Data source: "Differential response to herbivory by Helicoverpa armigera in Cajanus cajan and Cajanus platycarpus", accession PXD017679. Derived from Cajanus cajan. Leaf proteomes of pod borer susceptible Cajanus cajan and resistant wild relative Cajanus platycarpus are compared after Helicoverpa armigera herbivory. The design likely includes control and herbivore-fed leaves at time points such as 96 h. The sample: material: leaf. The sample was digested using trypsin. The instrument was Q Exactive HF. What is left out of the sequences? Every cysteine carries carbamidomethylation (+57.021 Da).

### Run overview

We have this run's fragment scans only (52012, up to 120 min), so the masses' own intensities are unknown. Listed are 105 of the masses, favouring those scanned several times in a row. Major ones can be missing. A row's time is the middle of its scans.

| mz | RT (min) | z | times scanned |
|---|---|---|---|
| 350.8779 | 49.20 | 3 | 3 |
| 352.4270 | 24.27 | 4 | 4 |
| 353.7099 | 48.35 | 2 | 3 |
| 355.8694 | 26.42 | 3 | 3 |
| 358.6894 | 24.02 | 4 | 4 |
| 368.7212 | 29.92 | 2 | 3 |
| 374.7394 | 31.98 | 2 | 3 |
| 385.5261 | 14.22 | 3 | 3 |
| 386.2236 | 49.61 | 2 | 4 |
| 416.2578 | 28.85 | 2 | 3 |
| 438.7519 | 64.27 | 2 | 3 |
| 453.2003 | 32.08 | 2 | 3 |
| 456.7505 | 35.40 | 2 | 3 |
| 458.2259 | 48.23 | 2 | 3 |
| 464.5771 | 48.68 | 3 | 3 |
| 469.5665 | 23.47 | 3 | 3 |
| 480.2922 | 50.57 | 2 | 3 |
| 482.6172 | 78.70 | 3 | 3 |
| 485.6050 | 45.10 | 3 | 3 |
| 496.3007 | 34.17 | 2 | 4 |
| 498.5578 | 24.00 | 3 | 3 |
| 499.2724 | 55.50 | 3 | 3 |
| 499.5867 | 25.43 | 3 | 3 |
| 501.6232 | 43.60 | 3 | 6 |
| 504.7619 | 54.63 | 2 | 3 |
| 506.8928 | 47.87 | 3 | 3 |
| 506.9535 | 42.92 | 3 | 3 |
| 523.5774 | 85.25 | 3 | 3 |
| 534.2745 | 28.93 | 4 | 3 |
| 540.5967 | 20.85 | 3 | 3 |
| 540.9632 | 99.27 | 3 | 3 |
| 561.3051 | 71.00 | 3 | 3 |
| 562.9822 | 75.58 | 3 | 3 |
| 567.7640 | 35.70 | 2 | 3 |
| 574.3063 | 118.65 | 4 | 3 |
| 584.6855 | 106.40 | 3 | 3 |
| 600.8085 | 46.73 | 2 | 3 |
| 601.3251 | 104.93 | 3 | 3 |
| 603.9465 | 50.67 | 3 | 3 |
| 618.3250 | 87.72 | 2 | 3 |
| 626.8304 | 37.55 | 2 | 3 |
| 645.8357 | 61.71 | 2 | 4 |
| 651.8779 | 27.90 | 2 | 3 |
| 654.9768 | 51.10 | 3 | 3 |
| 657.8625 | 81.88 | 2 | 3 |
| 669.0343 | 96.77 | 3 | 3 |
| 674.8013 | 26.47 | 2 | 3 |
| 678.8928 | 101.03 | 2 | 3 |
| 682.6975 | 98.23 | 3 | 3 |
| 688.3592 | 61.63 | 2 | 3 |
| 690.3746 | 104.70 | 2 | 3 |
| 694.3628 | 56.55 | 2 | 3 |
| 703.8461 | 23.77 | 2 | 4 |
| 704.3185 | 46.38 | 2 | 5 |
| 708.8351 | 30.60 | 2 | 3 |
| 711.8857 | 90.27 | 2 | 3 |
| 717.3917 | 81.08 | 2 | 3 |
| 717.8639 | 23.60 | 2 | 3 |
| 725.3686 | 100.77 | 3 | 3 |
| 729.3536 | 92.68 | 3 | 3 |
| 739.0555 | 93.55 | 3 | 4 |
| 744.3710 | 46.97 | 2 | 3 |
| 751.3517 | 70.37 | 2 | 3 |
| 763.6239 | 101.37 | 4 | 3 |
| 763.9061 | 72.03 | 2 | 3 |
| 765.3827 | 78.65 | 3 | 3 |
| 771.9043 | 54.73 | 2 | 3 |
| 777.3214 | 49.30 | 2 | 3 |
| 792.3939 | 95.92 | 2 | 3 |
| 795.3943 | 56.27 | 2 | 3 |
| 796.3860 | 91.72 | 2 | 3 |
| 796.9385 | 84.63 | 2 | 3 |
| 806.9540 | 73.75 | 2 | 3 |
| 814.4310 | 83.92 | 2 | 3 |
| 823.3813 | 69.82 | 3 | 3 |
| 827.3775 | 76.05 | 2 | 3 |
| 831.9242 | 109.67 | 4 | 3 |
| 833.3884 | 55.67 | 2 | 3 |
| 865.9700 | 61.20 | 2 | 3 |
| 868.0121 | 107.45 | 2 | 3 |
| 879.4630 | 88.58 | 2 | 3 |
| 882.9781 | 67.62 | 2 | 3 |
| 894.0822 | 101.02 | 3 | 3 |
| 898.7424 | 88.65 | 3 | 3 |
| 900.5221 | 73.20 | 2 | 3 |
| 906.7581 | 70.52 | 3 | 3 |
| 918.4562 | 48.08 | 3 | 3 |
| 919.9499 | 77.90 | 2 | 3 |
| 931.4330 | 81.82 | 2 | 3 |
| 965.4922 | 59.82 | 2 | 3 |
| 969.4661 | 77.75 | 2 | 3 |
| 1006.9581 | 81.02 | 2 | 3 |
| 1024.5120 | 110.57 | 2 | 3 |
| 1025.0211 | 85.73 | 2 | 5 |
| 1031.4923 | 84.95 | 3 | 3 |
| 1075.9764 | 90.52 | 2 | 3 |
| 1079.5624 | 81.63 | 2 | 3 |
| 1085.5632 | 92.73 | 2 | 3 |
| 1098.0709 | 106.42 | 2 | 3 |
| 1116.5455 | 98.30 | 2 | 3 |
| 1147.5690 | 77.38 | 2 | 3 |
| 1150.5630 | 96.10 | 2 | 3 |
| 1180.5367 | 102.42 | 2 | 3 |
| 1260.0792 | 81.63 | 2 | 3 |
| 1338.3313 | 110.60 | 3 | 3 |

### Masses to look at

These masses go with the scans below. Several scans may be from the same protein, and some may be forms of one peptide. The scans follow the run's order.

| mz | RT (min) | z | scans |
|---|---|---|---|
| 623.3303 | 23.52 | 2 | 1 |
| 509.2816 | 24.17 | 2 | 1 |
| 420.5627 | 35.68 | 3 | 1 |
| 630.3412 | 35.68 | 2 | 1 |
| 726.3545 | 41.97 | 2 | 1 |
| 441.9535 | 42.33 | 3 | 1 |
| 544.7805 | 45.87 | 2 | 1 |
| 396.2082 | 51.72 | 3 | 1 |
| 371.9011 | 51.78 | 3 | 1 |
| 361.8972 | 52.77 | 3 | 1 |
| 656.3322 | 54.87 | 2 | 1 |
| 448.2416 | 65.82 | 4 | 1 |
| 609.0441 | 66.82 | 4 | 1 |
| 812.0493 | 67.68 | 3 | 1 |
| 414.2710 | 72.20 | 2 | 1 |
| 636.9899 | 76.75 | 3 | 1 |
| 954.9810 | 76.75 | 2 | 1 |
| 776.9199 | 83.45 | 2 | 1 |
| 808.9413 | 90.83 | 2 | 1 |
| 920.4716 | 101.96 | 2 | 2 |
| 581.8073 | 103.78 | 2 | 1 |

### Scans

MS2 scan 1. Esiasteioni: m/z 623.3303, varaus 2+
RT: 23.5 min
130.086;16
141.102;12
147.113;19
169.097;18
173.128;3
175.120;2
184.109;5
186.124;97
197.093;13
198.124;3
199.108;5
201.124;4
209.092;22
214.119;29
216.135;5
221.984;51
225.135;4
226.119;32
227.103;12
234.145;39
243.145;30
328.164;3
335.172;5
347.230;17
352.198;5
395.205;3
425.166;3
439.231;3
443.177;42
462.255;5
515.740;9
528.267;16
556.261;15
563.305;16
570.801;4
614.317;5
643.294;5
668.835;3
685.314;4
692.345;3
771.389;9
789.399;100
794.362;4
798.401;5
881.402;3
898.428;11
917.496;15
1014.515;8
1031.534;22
Explained peaks: 147.113 [y1 +K]; 234.145 [y2 +S]; 347.230 [y3 +I]; 462.255 [y4 +D]; 563.305 [y5 +T]; 692.345 [y6 +E]; 789.399 [y7 +P]; 395.205 [y7++]; 917.496 [y8 +K]; 1031.534 [y9 +N]; 214.119 [b2 +NV]; 328.164 [b3 +N]; 898.428 [b8]; 130.086 [y1-NH3]; 216.135 [y2-H2O]; 771.389 [y7-H2O]; 1014.515 [y9-NH3]; 197.093 [b2-NH3]; 439.231 [b4-NH3]; 881.402 [b8-NH3]; 186.124 [a2]; 614.317 [precursor-NH3++]; 173.128 [internal IS-CO]; 199.108 [internal PE-CO]; 201.124 [internal IS]; 209.092 [internal PE-H2O]; 227.103 [internal PE]; 243.145 [internal NK]; 443.177 [internal PETD]; 556.261 [internal PETDI]; 643.294 [internal PETDIS]
Best match: NVNKPETDISK at M+1
Conf.: 99%

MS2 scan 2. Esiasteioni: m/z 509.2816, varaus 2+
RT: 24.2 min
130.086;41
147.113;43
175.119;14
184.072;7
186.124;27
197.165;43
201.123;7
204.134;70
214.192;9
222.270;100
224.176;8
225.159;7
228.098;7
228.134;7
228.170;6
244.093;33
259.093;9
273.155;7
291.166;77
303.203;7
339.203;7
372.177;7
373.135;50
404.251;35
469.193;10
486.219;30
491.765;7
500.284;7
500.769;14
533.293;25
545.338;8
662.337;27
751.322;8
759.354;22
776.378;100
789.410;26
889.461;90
Explained peaks: 147.113 [y1 +K]; 204.134 [y2 +G]; 291.166 [y3 +S]; 404.251 [y4 +L]; 533.293 [y5 +E]; 662.337 [y6 +E]; 776.378 [y7 +N]; 889.461 [y8 +L]; 130.086 [y1-NH3]; 186.124 [y2-H2O]; 273.155 [y3-H2O]; 759.354 [y7-NH3]; 224.176 [b2-H2O]; 225.159 [b2-NH3]; 339.203 [b3-NH3]; 214.192 [a2]; 500.769 [precursor-NH3++]; 201.123 [internal LS]; 228.134 [internal LN]; 244.093 [internal NE]; 259.093 [internal EE]; 372.177 [internal EEL]; 373.135 [internal NEE]; 486.219 [internal LNEE]
Best match: KLNEELSGK
Conf.: 99%

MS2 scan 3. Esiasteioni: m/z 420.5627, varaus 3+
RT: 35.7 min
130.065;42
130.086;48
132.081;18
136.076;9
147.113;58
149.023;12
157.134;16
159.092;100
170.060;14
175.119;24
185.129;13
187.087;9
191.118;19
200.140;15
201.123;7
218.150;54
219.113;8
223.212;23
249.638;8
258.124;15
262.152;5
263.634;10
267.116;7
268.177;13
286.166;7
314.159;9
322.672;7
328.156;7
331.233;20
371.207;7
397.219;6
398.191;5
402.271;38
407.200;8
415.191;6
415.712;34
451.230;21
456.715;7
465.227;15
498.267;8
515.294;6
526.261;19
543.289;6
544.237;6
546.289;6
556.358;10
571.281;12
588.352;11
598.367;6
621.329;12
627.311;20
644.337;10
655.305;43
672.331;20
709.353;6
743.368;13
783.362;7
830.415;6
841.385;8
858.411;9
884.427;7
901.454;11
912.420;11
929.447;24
Explained peaks: 147.113 [y1 +K]; 218.150 [y2 +A]; 331.233 [y3 +L]; 402.271 [y4 +A]; 588.352 [y5 +W]; 543.289 [b4]; 672.331 [b5 +E]; 858.411 [b6 +W]; 929.447 [b7 +A]; 465.227 [b7++]; 130.086 [y1-NH3]; 200.140 [y2-H2O]; 201.123 [y2-NH3]; 286.166 [y5-NH3++]; 268.177 [b2-NH3]; 397.219 [b3-NH3]; 526.261 [b4-NH3]; 263.634 [b4-NH3++]; 655.305 [b5-NH3]; 328.156 [b5-NH3++]; 841.385 [b6-NH3]; 912.420 [b7-NH3]; 456.715 [b7-NH3++]; 515.294 [a4]; 644.337 [a5]; 830.415 [a6]; 901.454 [a7]; 157.134 [internal AL-CO]; 185.129 [internal AL]; 258.124 [internal WA]; 371.207 [internal WAL]; 415.191 [internal REE]; 544.237 [internal REEE]; 159.092 [imm W]
Best match: KREEEWALAK
Conf.: 99%

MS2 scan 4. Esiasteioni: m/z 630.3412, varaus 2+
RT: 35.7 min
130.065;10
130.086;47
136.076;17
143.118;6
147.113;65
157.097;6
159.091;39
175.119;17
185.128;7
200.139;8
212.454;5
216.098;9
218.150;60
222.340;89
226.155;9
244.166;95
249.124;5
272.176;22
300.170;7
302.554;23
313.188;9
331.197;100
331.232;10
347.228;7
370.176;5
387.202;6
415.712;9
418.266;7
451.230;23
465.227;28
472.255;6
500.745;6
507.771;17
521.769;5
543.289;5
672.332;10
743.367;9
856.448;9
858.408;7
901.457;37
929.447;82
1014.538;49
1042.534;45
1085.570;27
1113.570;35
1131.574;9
Same neutral mass as scan 3, in a different charge state and at about the same time. Recurring here: scan 3's b4, b5, b6, b7, b7++, y1, y2 and y3.
Explained peaks: 147.113 [y1 +K]; 218.150 [y2 +A]; 331.232 [y3 +L]; 1131.574 [y9]; 543.289 [b4]; 672.332 [b5 +E]; 858.408 [b6 +W]; 929.447 [b7 +A]; 465.227 [b7++]; 1042.534 [b8 +L]; 521.769 [b8++]; 1113.570 [b9 +A]; 130.086 [y1-NH3]; 200.139 [y2-H2O]; 901.457 [a7]; 1014.538 [a8]; 1085.570 [a9]; 185.128 [internal AL]; 159.091 [imm W]
Best match: KREEEWALAK
Conf.: 99%

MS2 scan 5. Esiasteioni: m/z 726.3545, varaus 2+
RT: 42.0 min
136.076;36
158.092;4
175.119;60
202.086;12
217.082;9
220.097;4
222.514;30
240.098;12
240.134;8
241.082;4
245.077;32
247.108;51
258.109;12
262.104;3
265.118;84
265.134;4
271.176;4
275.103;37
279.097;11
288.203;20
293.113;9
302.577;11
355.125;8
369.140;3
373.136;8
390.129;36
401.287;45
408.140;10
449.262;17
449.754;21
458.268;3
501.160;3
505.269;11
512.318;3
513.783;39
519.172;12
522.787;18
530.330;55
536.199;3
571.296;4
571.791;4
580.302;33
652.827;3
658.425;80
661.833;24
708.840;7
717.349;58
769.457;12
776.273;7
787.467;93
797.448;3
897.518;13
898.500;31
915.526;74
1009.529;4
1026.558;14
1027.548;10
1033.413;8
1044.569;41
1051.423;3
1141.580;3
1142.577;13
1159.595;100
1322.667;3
Explained peaks: 175.119 [y1 +R]; 288.203 [y2 +I]; 401.287 [y3 +L]; 530.330 [y4 +E]; 658.425 [y5 +K]; 787.467 [y6 +E]; 915.526 [y7 +Q]; 458.268 [y7++]; 1044.569 [y8 +E]; 522.787 [y8++]; 1159.595 [y9 +D]; 580.302 [y9++]; 1322.667 [y10 +Y]; 661.833 [y10++]; 293.113 [b2 +EY]; 408.140 [b3 +D]; 1051.423 [b8]; 158.092 [y1-NH3]; 271.176 [y2-NH3]; 512.318 [y4-H2O]; 769.457 [y6-H2O]; 897.518 [y7-H2O]; 898.500 [y7-NH3]; 449.262 [y7-H2O++]; 449.754 [y7-NH3++]; 1026.558 [y8-H2O]; 1027.548 [y8-NH3]; 513.783 [y8-H2O++]; 1141.580 [y9-H2O]; 1142.577 [y9-NH3]; 571.296 [y9-H2O++]; 571.791 [y9-NH3++]; 652.827 [y10-H2O++]; 275.103 [b2-H2O]; 390.129 [b3-H2O]; 519.172 [b4-H2O]; 776.273 [b6-H2O]; 1033.413 [b8-H2O]; 265.118 [a2]; 717.349 [precursor-H2O++]; 217.082 [internal DE-CO]; 240.098 [internal EQ-H2O]; 245.077 [internal DE]; 258.109 [internal EQ]; 279.097 [internal YD]; 355.125 [internal DEQ-H2O]; 373.136 [internal DEQ]; 536.199 [internal YDEQ]; 136.076 [imm Y]
Best match: EYDEQEKELIR
Conf.: 99%

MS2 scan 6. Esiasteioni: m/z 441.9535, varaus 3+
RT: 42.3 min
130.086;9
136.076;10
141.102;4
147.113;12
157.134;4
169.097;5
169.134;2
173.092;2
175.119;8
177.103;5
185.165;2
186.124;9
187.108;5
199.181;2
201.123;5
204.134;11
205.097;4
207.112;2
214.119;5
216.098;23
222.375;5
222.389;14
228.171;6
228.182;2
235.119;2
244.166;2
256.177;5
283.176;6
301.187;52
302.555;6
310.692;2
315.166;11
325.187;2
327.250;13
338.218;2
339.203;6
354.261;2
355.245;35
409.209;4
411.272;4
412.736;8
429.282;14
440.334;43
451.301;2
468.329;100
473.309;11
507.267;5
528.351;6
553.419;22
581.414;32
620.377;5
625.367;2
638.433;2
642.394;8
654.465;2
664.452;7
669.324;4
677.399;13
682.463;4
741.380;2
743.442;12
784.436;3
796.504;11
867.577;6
Explained peaks: 147.113 [y1 +K]; 204.134 [y2 +G]; 301.187 [y3 +P]; 429.282 [y4 +K]; 528.351 [y5 +V]; 642.394 [y6 +N]; 743.442 [y7 +T]; 256.177 [b2 +RV]; 355.245 [b3 +V]; 468.329 [b4 +L]; 581.414 [b5 +I]; 682.463 [b6 +T]; 796.504 [b7 +N]; 130.086 [y1-NH3]; 186.124 [y2-H2O]; 187.108 [y2-NH3]; 283.176 [y3-H2O]; 411.272 [y4-H2O]; 625.367 [y6-NH3]; 338.218 [b3-NH3]; 451.301 [b4-NH3]; 664.452 [b6-H2O]; 228.182 [a2]; 327.250 [a3]; 440.334 [a4]; 553.419 [a5]; 654.465 [a6]; 214.119 [internal NV]; 216.098 [internal TN]; 228.171 [internal VK]; 315.166 [internal TNV]
Best match: RVVLITNVKPGK
Conf.: 99%

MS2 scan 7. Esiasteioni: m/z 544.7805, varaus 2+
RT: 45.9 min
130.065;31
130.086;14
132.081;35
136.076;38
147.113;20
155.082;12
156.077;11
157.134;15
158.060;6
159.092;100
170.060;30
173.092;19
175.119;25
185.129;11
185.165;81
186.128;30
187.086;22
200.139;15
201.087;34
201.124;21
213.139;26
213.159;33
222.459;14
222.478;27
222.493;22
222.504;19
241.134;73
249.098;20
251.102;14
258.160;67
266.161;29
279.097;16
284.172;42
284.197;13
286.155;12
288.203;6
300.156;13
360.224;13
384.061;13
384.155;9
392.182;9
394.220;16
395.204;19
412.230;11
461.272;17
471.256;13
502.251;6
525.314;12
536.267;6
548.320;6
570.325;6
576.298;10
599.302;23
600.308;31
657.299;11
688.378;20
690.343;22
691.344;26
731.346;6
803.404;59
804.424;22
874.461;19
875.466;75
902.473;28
Explained peaks: 147.113 [y1 +K]; 284.172 [y2 +H]; 412.230 [y3 +Q]; 525.314 [y4 +I]; 688.378 [y5 +Y]; 803.404 [y6 +D]; 902.473 [y7 +V]; 286.155 [b2 +WV]; 130.086 [y1-NH3]; 266.161 [y2-H2O]; 394.220 [y3-H2O]; 395.204 [y3-NH3]; 258.160 [a2]; 536.267 [precursor-NH3++]; 392.182 [internal DYI]; 136.076 [imm Y]; 159.092 [imm W]
Best match: WVDYIQHK
Conf.: 99%

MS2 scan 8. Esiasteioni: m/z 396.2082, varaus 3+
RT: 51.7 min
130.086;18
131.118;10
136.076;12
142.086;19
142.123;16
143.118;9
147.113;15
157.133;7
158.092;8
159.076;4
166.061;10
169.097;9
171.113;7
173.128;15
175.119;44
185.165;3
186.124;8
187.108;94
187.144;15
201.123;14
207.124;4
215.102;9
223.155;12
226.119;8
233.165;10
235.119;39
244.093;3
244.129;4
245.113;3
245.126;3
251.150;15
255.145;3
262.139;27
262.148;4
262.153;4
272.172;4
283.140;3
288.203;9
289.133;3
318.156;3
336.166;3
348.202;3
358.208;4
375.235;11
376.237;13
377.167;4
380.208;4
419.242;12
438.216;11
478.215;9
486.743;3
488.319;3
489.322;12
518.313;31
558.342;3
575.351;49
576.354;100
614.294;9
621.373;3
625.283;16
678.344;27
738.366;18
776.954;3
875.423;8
Explained peaks: 147.113 [y1 +K]; 262.139 [y2 +D]; 377.167 [y3 +D]; 478.215 [y4 +T]; 625.283 [y5 +F]; 738.366 [y6 +L]; 875.423 [y7 +H]; 438.216 [y7++]; 486.743 [y8++ +P]; 130.086 [y1-NH3]; 244.129 [y2-H2O]; 245.113 [y2-NH3]; 187.144 [a2]
Best match: ITPHLFTDDK
Conf.: 99%

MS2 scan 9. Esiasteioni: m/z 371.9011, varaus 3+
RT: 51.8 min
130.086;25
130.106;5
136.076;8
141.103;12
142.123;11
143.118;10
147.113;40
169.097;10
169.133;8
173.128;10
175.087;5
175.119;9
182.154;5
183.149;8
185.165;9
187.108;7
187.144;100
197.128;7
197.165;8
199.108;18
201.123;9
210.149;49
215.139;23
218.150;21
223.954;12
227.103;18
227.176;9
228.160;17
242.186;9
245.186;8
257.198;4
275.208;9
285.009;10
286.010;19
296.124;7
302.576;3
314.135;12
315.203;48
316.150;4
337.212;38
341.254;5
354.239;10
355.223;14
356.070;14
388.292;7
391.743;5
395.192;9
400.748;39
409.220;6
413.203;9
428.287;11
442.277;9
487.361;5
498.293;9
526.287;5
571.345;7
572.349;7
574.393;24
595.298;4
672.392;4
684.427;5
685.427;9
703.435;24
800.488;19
Explained peaks: 147.113 [y1 +K]; 275.208 [y2 +K]; 388.292 [y3 +L]; 487.361 [y4 +V]; 574.393 [y5 +S]; 703.435 [y6 +E]; 800.488 [y7 +P]; 400.748 [y7++]; 215.139 [b2 +TI]; 130.086 [y1-NH3]; 257.198 [y2-H2O]; 685.427 [y6-H2O]; 391.743 [y7-H2O++]; 197.128 [b2-H2O]; 187.144 [a2]; 296.124 [internal PES-H2O]; 314.135 [internal PES]; 316.150 [internal ESV]; 413.203 [internal VPES]; 526.287 [internal PESVL]
Best match: TIVPESVLKK
Conf.: 65%
Alternatives: TLVPESVLKK 30%
Another precursor seems to contribute: KIVTEILPAK (3+, m/z 371.24): 218.150 [y2]; 242.186 [b2]; 315.203 [y3]; 341.254 [b3]; 428.287 [y4]; 571.345 [b5]; 684.427 [b6]

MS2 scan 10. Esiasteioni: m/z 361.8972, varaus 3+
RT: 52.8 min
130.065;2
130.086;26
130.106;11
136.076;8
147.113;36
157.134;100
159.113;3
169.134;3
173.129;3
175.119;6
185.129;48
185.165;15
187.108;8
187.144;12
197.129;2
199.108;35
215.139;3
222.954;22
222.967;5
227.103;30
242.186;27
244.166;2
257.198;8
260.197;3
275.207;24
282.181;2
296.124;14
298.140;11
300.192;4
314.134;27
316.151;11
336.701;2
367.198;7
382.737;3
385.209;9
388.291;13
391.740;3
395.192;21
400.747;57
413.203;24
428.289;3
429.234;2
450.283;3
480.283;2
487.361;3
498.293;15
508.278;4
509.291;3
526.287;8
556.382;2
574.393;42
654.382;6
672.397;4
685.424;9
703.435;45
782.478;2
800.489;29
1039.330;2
Explained peaks: 147.113 [y1 +K]; 275.207 [y2 +K]; 388.291 [y3 +L]; 487.361 [y4 +V]; 574.393 [y5 +S]; 703.435 [y6 +E]; 800.489 [y7 +P]; 400.747 [y7++]; 450.283 [y8++ +V]; 185.129 [b2 +AL]; 130.086 [y1-NH3]; 257.198 [y2-H2O]; 556.382 [y5-H2O]; 685.424 [y6-H2O]; 782.478 [y7-H2O]; 391.740 [y7-H2O++]; 157.134 [a2]; 159.113 [internal SV-CO]; 169.134 [internal VP-CO]; 187.108 [internal SV]; 197.129 [internal VP]; 199.108 [internal PE-CO]; 227.103 [internal PE]; 242.186 [internal LK]; 282.181 [internal SVL-H2O]; 296.124 [internal PES-H2O]; 298.140 [internal ESV-H2O]; 300.192 [internal SVL]; 314.134 [internal PES]; 316.151 [internal ESV]; 413.203 [internal VPES]; 428.289 [internal SVLK]; 429.234 [internal ESVL]; 526.287 [internal PESVL]; 654.382 [internal PESVLK]
Best match: ALVPESVLKK
Conf.: 99%

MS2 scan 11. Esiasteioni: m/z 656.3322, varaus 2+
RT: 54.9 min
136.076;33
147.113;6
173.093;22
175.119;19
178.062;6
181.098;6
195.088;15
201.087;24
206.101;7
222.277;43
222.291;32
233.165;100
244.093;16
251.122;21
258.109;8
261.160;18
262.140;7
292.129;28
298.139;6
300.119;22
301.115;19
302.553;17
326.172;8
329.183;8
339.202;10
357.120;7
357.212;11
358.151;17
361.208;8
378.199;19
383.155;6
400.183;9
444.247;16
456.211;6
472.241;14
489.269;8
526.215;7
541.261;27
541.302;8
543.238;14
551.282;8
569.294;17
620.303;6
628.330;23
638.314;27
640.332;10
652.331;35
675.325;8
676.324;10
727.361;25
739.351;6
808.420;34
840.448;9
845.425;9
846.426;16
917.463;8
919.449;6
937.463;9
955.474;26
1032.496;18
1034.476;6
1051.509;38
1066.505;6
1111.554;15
Explained peaks: 147.113 [y1 +K]; 262.140 [y2 +D]; 361.208 [y3 +V]; 489.269 [y4 +Q]; 652.331 [y5 +Y]; 808.420 [y7 +GV]; 937.463 [y8 +E]; 1051.509 [y9 +N]; 261.160 [b2 +FI]; 472.241 [y4-NH3]; 919.449 [y8-H2O]; 1034.476 [y9-NH3]; 233.165 [a2]; 301.115 [internal NEG]; 400.183 [internal NEGV]; 136.076 [imm Y]
Best match: FINEGVYQVDK
Conf.: 99%

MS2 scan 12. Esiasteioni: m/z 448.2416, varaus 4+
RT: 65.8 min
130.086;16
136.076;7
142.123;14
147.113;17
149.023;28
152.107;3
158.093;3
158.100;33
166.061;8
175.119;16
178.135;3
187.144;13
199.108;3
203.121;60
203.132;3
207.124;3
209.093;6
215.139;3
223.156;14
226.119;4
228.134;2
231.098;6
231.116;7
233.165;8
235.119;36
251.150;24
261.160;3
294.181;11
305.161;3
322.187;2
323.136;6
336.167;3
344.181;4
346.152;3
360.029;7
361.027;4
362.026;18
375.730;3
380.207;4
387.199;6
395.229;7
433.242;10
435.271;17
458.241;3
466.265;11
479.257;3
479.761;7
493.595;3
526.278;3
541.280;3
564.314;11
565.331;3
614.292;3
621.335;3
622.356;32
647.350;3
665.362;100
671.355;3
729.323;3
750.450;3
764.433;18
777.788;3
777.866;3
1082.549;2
Explained peaks: 147.113 [y1 +K]; 294.181 [y2 +F]; 395.229 [y3 +T]; 466.265 [y4 +A]; 565.331 [y5 +V]; 622.356 [y6 +G]; 750.450 [y7 +K]; 375.730 [y7++]; 433.242 [y8++ +D]; 541.280 [y10++ +TD]; 671.355 [y12++ +LF]; 493.595 [y13+++ +H]; 215.139 [b2 +IT]; 130.086 [y1-NH3]; 187.144 [a2]; 228.134 [internal GVA]; 336.167 [internal TPH]
Best match: ITPHLFTDDKGVATFK
Conf.: 99%

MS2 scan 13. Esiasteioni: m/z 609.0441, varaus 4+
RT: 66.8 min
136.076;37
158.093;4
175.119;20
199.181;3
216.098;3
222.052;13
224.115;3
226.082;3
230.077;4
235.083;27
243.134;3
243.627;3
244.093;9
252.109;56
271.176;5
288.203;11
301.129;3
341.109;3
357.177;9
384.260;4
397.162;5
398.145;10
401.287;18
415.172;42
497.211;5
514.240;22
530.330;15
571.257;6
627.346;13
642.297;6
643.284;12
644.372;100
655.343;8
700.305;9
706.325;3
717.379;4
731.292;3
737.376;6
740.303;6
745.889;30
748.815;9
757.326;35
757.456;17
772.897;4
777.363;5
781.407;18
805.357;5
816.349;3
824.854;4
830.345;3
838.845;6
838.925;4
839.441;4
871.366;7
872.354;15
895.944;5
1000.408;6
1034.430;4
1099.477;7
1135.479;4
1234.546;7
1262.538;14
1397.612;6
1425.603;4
Explained peaks: 175.119 [y1 +R]; 288.203 [y2 +I]; 401.287 [y3 +L]; 530.330 [y4 +E]; 644.372 [y5 +N]; 757.456 [y6 +I]; 717.379 [y11++]; 745.889 [y12++ +G]; 781.407 [y13++ +A]; 838.925 [y14++ +D]; 895.944 [y16++ +GG]; 252.109 [b2 +NH]; 415.172 [b3 +Y]; 514.240 [b4 +V]; 643.284 [b5 +E]; 700.305 [b6 +G]; 757.326 [b7 +G]; 872.354 [b8 +D]; 1000.408 [b10 +AG]; 158.093 [y1-NH3]; 271.176 [y2-NH3]; 384.260 [y3-NH3]; 627.346 [y5-NH3]; 737.376 [y12-NH3++]; 772.897 [y13-NH3++]; 235.083 [b2-NH3]; 397.162 [b3-H2O]; 398.145 [b3-NH3]; 497.211 [b4-NH3]; 740.303 [b7-NH3]; 748.815 [b14-NH3++]; 830.345 [b15-NH3++]; 224.115 [a2]; 216.098 [internal EN-CO]; 226.082 [internal EN-H2O]; 230.077 [internal GGD]; 243.134 [internal EL]; 244.093 [internal EN]; 301.129 [internal HY]; 357.177 [internal INE]; 136.076 [imm Y]
Best match: NHYVEGGDAGNRENYINELIR
Conf.: 99%

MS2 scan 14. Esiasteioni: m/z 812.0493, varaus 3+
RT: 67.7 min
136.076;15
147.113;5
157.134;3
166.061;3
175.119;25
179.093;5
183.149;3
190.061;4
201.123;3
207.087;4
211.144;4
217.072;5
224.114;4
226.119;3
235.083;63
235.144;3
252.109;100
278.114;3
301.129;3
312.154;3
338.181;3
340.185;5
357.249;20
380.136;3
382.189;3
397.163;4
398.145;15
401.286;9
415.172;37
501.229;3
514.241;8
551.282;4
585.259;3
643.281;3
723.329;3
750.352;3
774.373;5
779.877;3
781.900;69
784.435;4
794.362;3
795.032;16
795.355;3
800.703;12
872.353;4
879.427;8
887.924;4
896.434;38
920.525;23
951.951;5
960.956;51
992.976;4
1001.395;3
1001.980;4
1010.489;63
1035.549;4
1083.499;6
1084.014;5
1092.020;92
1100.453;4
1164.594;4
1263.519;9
Explained peaks: 175.119 [y1 +R]; 401.286 [y3 +LI]; 920.525 [y7]; 1035.549 [y8 +D]; 1164.594 [y9 +E]; 781.900 [y13++]; 896.434 [y16++ +GGD]; 960.956 [y17++ +E]; 1010.489 [y18++ +V]; 1092.020 [y19++ +Y]; 252.109 [b2 +NH]; 415.172 [b3 +Y]; 514.241 [b4 +V]; 643.281 [b5 +E]; 872.353 [b8 +GGD]; 887.924 [y16-NH3++]; 951.951 [y17-H2O++]; 1001.980 [y18-NH3++]; 1083.499 [y19-NH3++]; 235.083 [b2-NH3]; 397.163 [b3-H2O]; 398.145 [b3-NH3]; 224.114 [a2]; 301.129 [internal HY]; 136.076 [imm Y]
Best match: NHYVEGGDAGNREDYINELIR
Conf.: 99%

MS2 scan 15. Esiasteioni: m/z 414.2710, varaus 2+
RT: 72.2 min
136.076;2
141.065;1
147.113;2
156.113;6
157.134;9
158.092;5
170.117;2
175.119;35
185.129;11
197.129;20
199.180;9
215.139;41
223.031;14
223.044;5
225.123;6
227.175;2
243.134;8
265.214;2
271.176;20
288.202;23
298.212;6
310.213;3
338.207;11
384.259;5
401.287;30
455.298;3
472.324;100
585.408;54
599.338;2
Explained peaks: 175.119 [y1 +R]; 288.202 [y2 +I]; 401.287 [y3 +I]; 472.324 [y4 +A]; 585.408 [y5 +I]; 243.134 [b2 +EL]; 158.092 [y1-NH3]; 271.176 [y2-NH3]; 384.259 [y3-NH3]; 455.298 [y4-NH3]; 225.123 [b2-H2O]; 338.207 [b3-H2O]; 215.139 [a2]; 157.134 [internal IA-CO]; 185.129 [internal IA]; 199.180 [internal LI-CO]; 227.175 [internal LI]; 298.212 [internal LIA]
Best match: ELIAIIR
Conf.: 95%

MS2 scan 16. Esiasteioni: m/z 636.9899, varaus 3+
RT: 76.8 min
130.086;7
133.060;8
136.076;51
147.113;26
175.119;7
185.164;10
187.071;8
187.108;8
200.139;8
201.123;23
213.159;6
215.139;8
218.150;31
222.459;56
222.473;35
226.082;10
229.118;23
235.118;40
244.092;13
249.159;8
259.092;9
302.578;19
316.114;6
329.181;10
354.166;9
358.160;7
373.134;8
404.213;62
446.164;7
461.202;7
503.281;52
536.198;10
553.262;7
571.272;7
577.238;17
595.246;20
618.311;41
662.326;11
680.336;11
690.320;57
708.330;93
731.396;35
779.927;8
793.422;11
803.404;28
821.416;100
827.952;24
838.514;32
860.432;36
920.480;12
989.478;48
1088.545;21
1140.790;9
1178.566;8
Explained peaks: 147.113 [y1 +K]; 218.150 [y2 +A]; 404.213 [y4 +GE]; 503.281 [y5 +V]; 618.311 [y6 +D]; 731.396 [y7 +I]; 860.432 [y8 +E]; 989.478 [y9 +E]; 1088.545 [y10 +V]; 235.118 [b2 +HP]; 595.246 [b6]; 708.330 [b7 +L]; 821.416 [b8 +L]; 920.480 [b9 +V]; 1178.566 [b11 +EE]; 130.086 [y1-NH3]; 200.139 [y2-H2O]; 201.123 [y2-NH3]; 329.181 [y3-H2O]; 577.238 [b6-H2O]; 690.320 [b7-H2O]; 803.404 [b8-H2O]; 680.336 [a7]; 793.422 [a8]; 185.164 [internal LV-CO]; 187.071 [internal AD]; 213.159 [internal LV]; 229.118 [internal VE]; 259.092 [internal EE]; 358.160 [internal VEE]; 571.272 [internal PSADSL]
Best match: HPSADSLLVEEIDVGEAK
Conf.: 99%

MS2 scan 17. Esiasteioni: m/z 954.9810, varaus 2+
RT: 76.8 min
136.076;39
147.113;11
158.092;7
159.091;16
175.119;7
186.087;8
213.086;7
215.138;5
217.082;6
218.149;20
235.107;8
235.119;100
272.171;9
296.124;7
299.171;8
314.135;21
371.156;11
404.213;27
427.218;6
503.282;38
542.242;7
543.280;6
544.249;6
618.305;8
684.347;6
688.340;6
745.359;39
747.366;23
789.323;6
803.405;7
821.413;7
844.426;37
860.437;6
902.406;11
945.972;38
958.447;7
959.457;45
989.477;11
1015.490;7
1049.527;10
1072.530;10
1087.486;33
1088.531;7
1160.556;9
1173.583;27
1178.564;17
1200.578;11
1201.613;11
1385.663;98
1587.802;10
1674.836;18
The same neutral mass as scan 16, in a different charge state and at about the same time. Shared peaks include that scan's b11, y1, y2, y4, y5, y6, y8 and y9.
Explained peaks: 147.113 [y1 +K]; 218.149 [y2 +A]; 404.213 [y4 +GE]; 503.282 [y5 +V]; 618.305 [y6 +D]; 860.437 [y8 +EI]; 989.477 [y9 +E]; 1587.802 [y15]; 1674.836 [y16 +S]; 235.119 [b2 +HP]; 821.413 [b8]; 1049.527 [b10 +VE]; 1178.564 [b11 +E]; 803.405 [b8-H2O]; 1160.556 [b11-H2O]; 945.972 [precursor-H2O++]; 371.156 [internal PSAD]
Best match: HPSADSLLVEEIDVGEAK
Conf.: 99%

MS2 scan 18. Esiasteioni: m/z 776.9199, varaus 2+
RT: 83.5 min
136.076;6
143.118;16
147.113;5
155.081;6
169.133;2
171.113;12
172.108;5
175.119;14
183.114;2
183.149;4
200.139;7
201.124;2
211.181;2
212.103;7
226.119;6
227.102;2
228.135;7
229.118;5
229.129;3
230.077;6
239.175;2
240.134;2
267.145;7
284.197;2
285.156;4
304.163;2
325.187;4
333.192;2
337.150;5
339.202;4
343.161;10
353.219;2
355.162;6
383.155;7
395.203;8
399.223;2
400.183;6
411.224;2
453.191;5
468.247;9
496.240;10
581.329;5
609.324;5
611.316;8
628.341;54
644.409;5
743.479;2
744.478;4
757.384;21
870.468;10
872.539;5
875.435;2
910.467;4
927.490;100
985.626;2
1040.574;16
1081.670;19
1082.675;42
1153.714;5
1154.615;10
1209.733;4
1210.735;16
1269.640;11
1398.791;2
Explained peaks: 175.119 [y1 +R]; 304.163 [y2 +E]; 628.341 [y5 +PQV]; 757.384 [y6 +E]; 870.468 [y7 +I]; 927.490 [y8 +G]; 1040.574 [y9 +I]; 1154.615 [y10 +N]; 1269.640 [y11 +D]; 171.113 [b2 +GI]; 284.197 [b3 +L]; 399.223 [b4 +D]; 611.316 [y5-NH3]; 910.467 [y8-NH3]; 496.240 [b5-NH3]; 609.324 [b6-NH3]; 143.118 [a2]; 200.139 [internal NI-CO]; 201.124 [internal LD-CO]; 226.119 [internal PQ]; 227.102 [internal EP]; 228.135 [internal NI]; 229.118 [internal LD]; 230.077 [internal DN]; 285.156 [internal NIG]; 325.187 [internal PQV]; 337.150 [internal EPQ-H2O]; 343.161 [internal LDN]; 355.162 [internal EPQ]; 400.183 [internal DNIG]; 468.247 [internal IEPQ]
Best match: GILDNIGIEPQVER
Conf.: 99%

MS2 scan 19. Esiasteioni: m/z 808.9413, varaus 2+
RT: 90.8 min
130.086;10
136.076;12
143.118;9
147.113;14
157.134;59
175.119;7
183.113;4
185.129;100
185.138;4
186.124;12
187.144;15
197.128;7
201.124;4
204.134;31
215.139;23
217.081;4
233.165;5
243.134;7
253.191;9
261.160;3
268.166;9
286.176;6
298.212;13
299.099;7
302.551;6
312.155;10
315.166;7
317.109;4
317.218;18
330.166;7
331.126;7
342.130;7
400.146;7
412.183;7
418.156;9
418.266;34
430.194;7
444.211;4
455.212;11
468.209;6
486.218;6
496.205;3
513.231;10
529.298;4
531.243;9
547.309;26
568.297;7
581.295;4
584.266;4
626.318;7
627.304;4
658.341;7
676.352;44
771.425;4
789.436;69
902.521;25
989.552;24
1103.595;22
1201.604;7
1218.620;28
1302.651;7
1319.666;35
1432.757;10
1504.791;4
Explained peaks: 147.113 [y1 +K]; 204.134 [y2 +G]; 317.218 [y3 +L]; 418.266 [y4 +T]; 547.309 [y5 +E]; 676.352 [y6 +E]; 789.436 [y7 +I]; 902.521 [y8 +I]; 989.552 [y9 +S]; 1103.595 [y10 +N]; 1218.620 [y11 +D]; 1319.666 [y12 +T]; 1432.757 [y13 +L]; 185.129 [b2 +IA]; 298.212 [b3 +L]; 130.086 [y1-NH3]; 186.124 [y2-H2O]; 529.298 [y5-H2O]; 658.341 [y6-H2O]; 771.425 [y7-H2O]; 1201.604 [y11-NH3]; 1302.651 [y12-NH3]; 157.134 [a2]; 183.113 [internal SI-H2O]; 187.144 [internal LT-CO]; 197.128 [internal LT-H2O]; 201.124 [internal SI]; 215.139 [internal LT]; 217.081 [internal TD]; 243.134 [internal IE]; 268.166 [internal ALT-H2O]; 286.176 [internal ALT]; 299.099 [internal DNS-H2O]; 312.155 [internal LTD-H2O]; 315.166 [internal NSI]; 317.109 [internal DNS]; 330.166 [internal LTD]; 331.126 [internal TDN]; 418.156 [internal TDNS]; 430.194 [internal DNSI]; 444.211 [internal LTDN]
Best match: IALTDNSIIEETLGK
Conf.: 99%

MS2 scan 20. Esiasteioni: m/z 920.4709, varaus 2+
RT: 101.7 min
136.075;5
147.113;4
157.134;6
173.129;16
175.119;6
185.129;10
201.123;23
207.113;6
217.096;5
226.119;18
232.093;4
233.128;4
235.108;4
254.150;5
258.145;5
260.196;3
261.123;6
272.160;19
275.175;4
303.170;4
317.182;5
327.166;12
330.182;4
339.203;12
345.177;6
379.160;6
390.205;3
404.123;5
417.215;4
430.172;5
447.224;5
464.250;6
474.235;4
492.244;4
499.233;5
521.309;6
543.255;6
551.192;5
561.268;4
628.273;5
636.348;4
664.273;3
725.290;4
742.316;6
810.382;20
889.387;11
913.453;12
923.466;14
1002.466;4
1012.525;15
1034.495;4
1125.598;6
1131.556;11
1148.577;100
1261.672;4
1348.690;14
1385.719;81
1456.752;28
Explained peaks: 147.113 [y1 +K]; 260.196 [y2 +L]; 521.309 [y4 +NF]; 810.382 [y6 +CE]; 923.466 [y7 +I]; 1148.577 [y9 +PQ]; 1261.672 [y10 +L]; 1348.690 [y11 +S]; 235.108 [b2 +FS]; 379.160 [b4 +SG]; 492.244 [b5 +L]; 1034.495 [y8-NH3]; 1131.556 [y9-NH3]; 217.096 [b2-H2O]; 474.235 [b5-H2O]; 561.268 [b6-H2O]; 207.113 [a2]; 464.250 [a5]; 232.093 [internal SSG]; 258.145 [internal SGL]; 339.203 [internal LPQ]; 345.177 [internal SSGL]; 404.123 [internal CEN]; 499.233 [internal PQIC]; 551.192 [internal CENF]; 628.273 [internal PQICE]; 742.316 [internal PQICEN]
Best match: FSSGLSLPQICENFLK
Conf.: 99%

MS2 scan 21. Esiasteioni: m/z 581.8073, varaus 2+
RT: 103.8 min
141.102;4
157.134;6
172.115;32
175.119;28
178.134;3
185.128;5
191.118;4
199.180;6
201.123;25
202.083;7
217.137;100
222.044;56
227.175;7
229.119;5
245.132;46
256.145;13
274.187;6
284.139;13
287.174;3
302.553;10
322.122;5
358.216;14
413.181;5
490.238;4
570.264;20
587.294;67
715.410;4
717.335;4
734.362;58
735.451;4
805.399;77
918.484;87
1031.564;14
Explained peaks: 175.119 [y1 +R]; 490.238 [y3 +WE]; 587.294 [y4 +P]; 734.362 [y5 +F]; 805.399 [y6 +A]; 918.484 [y7 +L]; 1031.564 [y8 +L]; 245.132 [b2 +ML]; 358.216 [b3 +L]; 570.264 [y4-NH3]; 717.335 [y5-NH3]; 217.137 [a2]; 157.134 [internal LA-CO]; 185.128 [internal LA]; 199.180 [internal LL-CO]; 227.175 [internal LL]; 256.145 [internal PW-CO]; 284.139 [internal PW]; 413.181 [internal PWE]
Best match: MLLAFPWER
Conf.: 99%

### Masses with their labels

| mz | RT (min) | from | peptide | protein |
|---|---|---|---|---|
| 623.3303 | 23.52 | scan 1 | NVNKPETDISK at M+1 | Methionyl-tRNA synthetase (A0A151SG64) |
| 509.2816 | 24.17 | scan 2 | KLNEELSGK | Methionyl-tRNA synthetase (A0A151SG64) |
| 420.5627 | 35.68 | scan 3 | KREEEWALAK | 60S ribosomal protein L7-4 (A0A151RP55) |
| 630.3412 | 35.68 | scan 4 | KREEEWALAK | 60S ribosomal protein L7-4 (A0A151RP55) |
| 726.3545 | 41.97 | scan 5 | EYDEQEKELIR | 60S ribosomal protein L7-4 (A0A151RP55) |
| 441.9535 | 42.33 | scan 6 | RVVLITNVKPGK | Methionyl-tRNA synthetase (A0A151SG64) |
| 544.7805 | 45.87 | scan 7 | WVDYIQHK | Methionyl-tRNA synthetase (A0A151SG64) |
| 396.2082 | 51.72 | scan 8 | ITPHLFTDDK | Methionyl-tRNA synthetase (A0A151SG64) |
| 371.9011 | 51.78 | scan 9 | TIVPESVLKK (I or L uncertain) | 60S ribosomal protein L7-4 (A0A151RP55) |
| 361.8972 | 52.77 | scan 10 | ALVPESVLKK | a variant or close relative of 60S ribosomal protein L7-4 (A0A151RP55) |
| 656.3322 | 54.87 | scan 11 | FINEGVYQVDK | Protease 4 isogeny (A0A151RJH4) |
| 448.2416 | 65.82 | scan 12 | ITPHLFTDDKGVATFK | Methionyl-tRNA synthetase (A0A151SG64) |
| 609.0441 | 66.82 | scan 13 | NHYVEGGDAGNRENYINELIR | 60S ribosomal protein L7-4 (A0A151RP55) |
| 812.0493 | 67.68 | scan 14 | NHYVEGGDAGNREDYINELIR | 60S ribosomal protein L7-4 (A0A151RP55) (or a close relative) |
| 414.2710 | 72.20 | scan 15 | ELIAIIR | Protease 4 isogeny (A0A151RJH4) |
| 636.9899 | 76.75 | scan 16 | HPSADSLLVEEIDVGEAK | Methionyl-tRNA synthetase (A0A151SG64) |
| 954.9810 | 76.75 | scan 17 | HPSADSLLVEEIDVGEAK | Methionyl-tRNA synthetase (A0A151SG64) |
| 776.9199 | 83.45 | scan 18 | GILDNIGIEPQVER | Protease 4 isogeny (A0A151RJH4) |
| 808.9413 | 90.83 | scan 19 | IALTDNSIIEETLGK | a variant or close relative of 60S ribosomal protein L7-4 (A0A151RP55) |
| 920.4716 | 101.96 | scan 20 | FSSGLSLPQICENFLK | Protease 4 isogeny (A0A151RJH4) |
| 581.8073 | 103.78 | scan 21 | MLLAFPWER | Protease 4 isogeny (A0A151RJH4) |

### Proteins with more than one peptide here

- Scans 1, 2, 6, 7, 8, 12, 16 and 17: 7 peptides of Methionyl-tRNA synthetase (KK1_024333, A0A151SG64). These scans cover residues 79-87, 129-136, 179-189, 241-258, 279-290 and 349-364 of its 385 residues.
- Scans 3, 4, 5, 9, 10, 13, 14 and 19: 7 peptides of 60S ribosomal protein L7-4 (KK1_034134, A0A151RP55) or of its close relatives.
- Scans 11, 15, 18, 20 and 21: 5 peptides of Protease 4 isogeny (KK1_035896, A0A151RJH4). These scans cover residues 111-119, 142-157, 241-254, 307-317 and 372-378 of its 682 residues.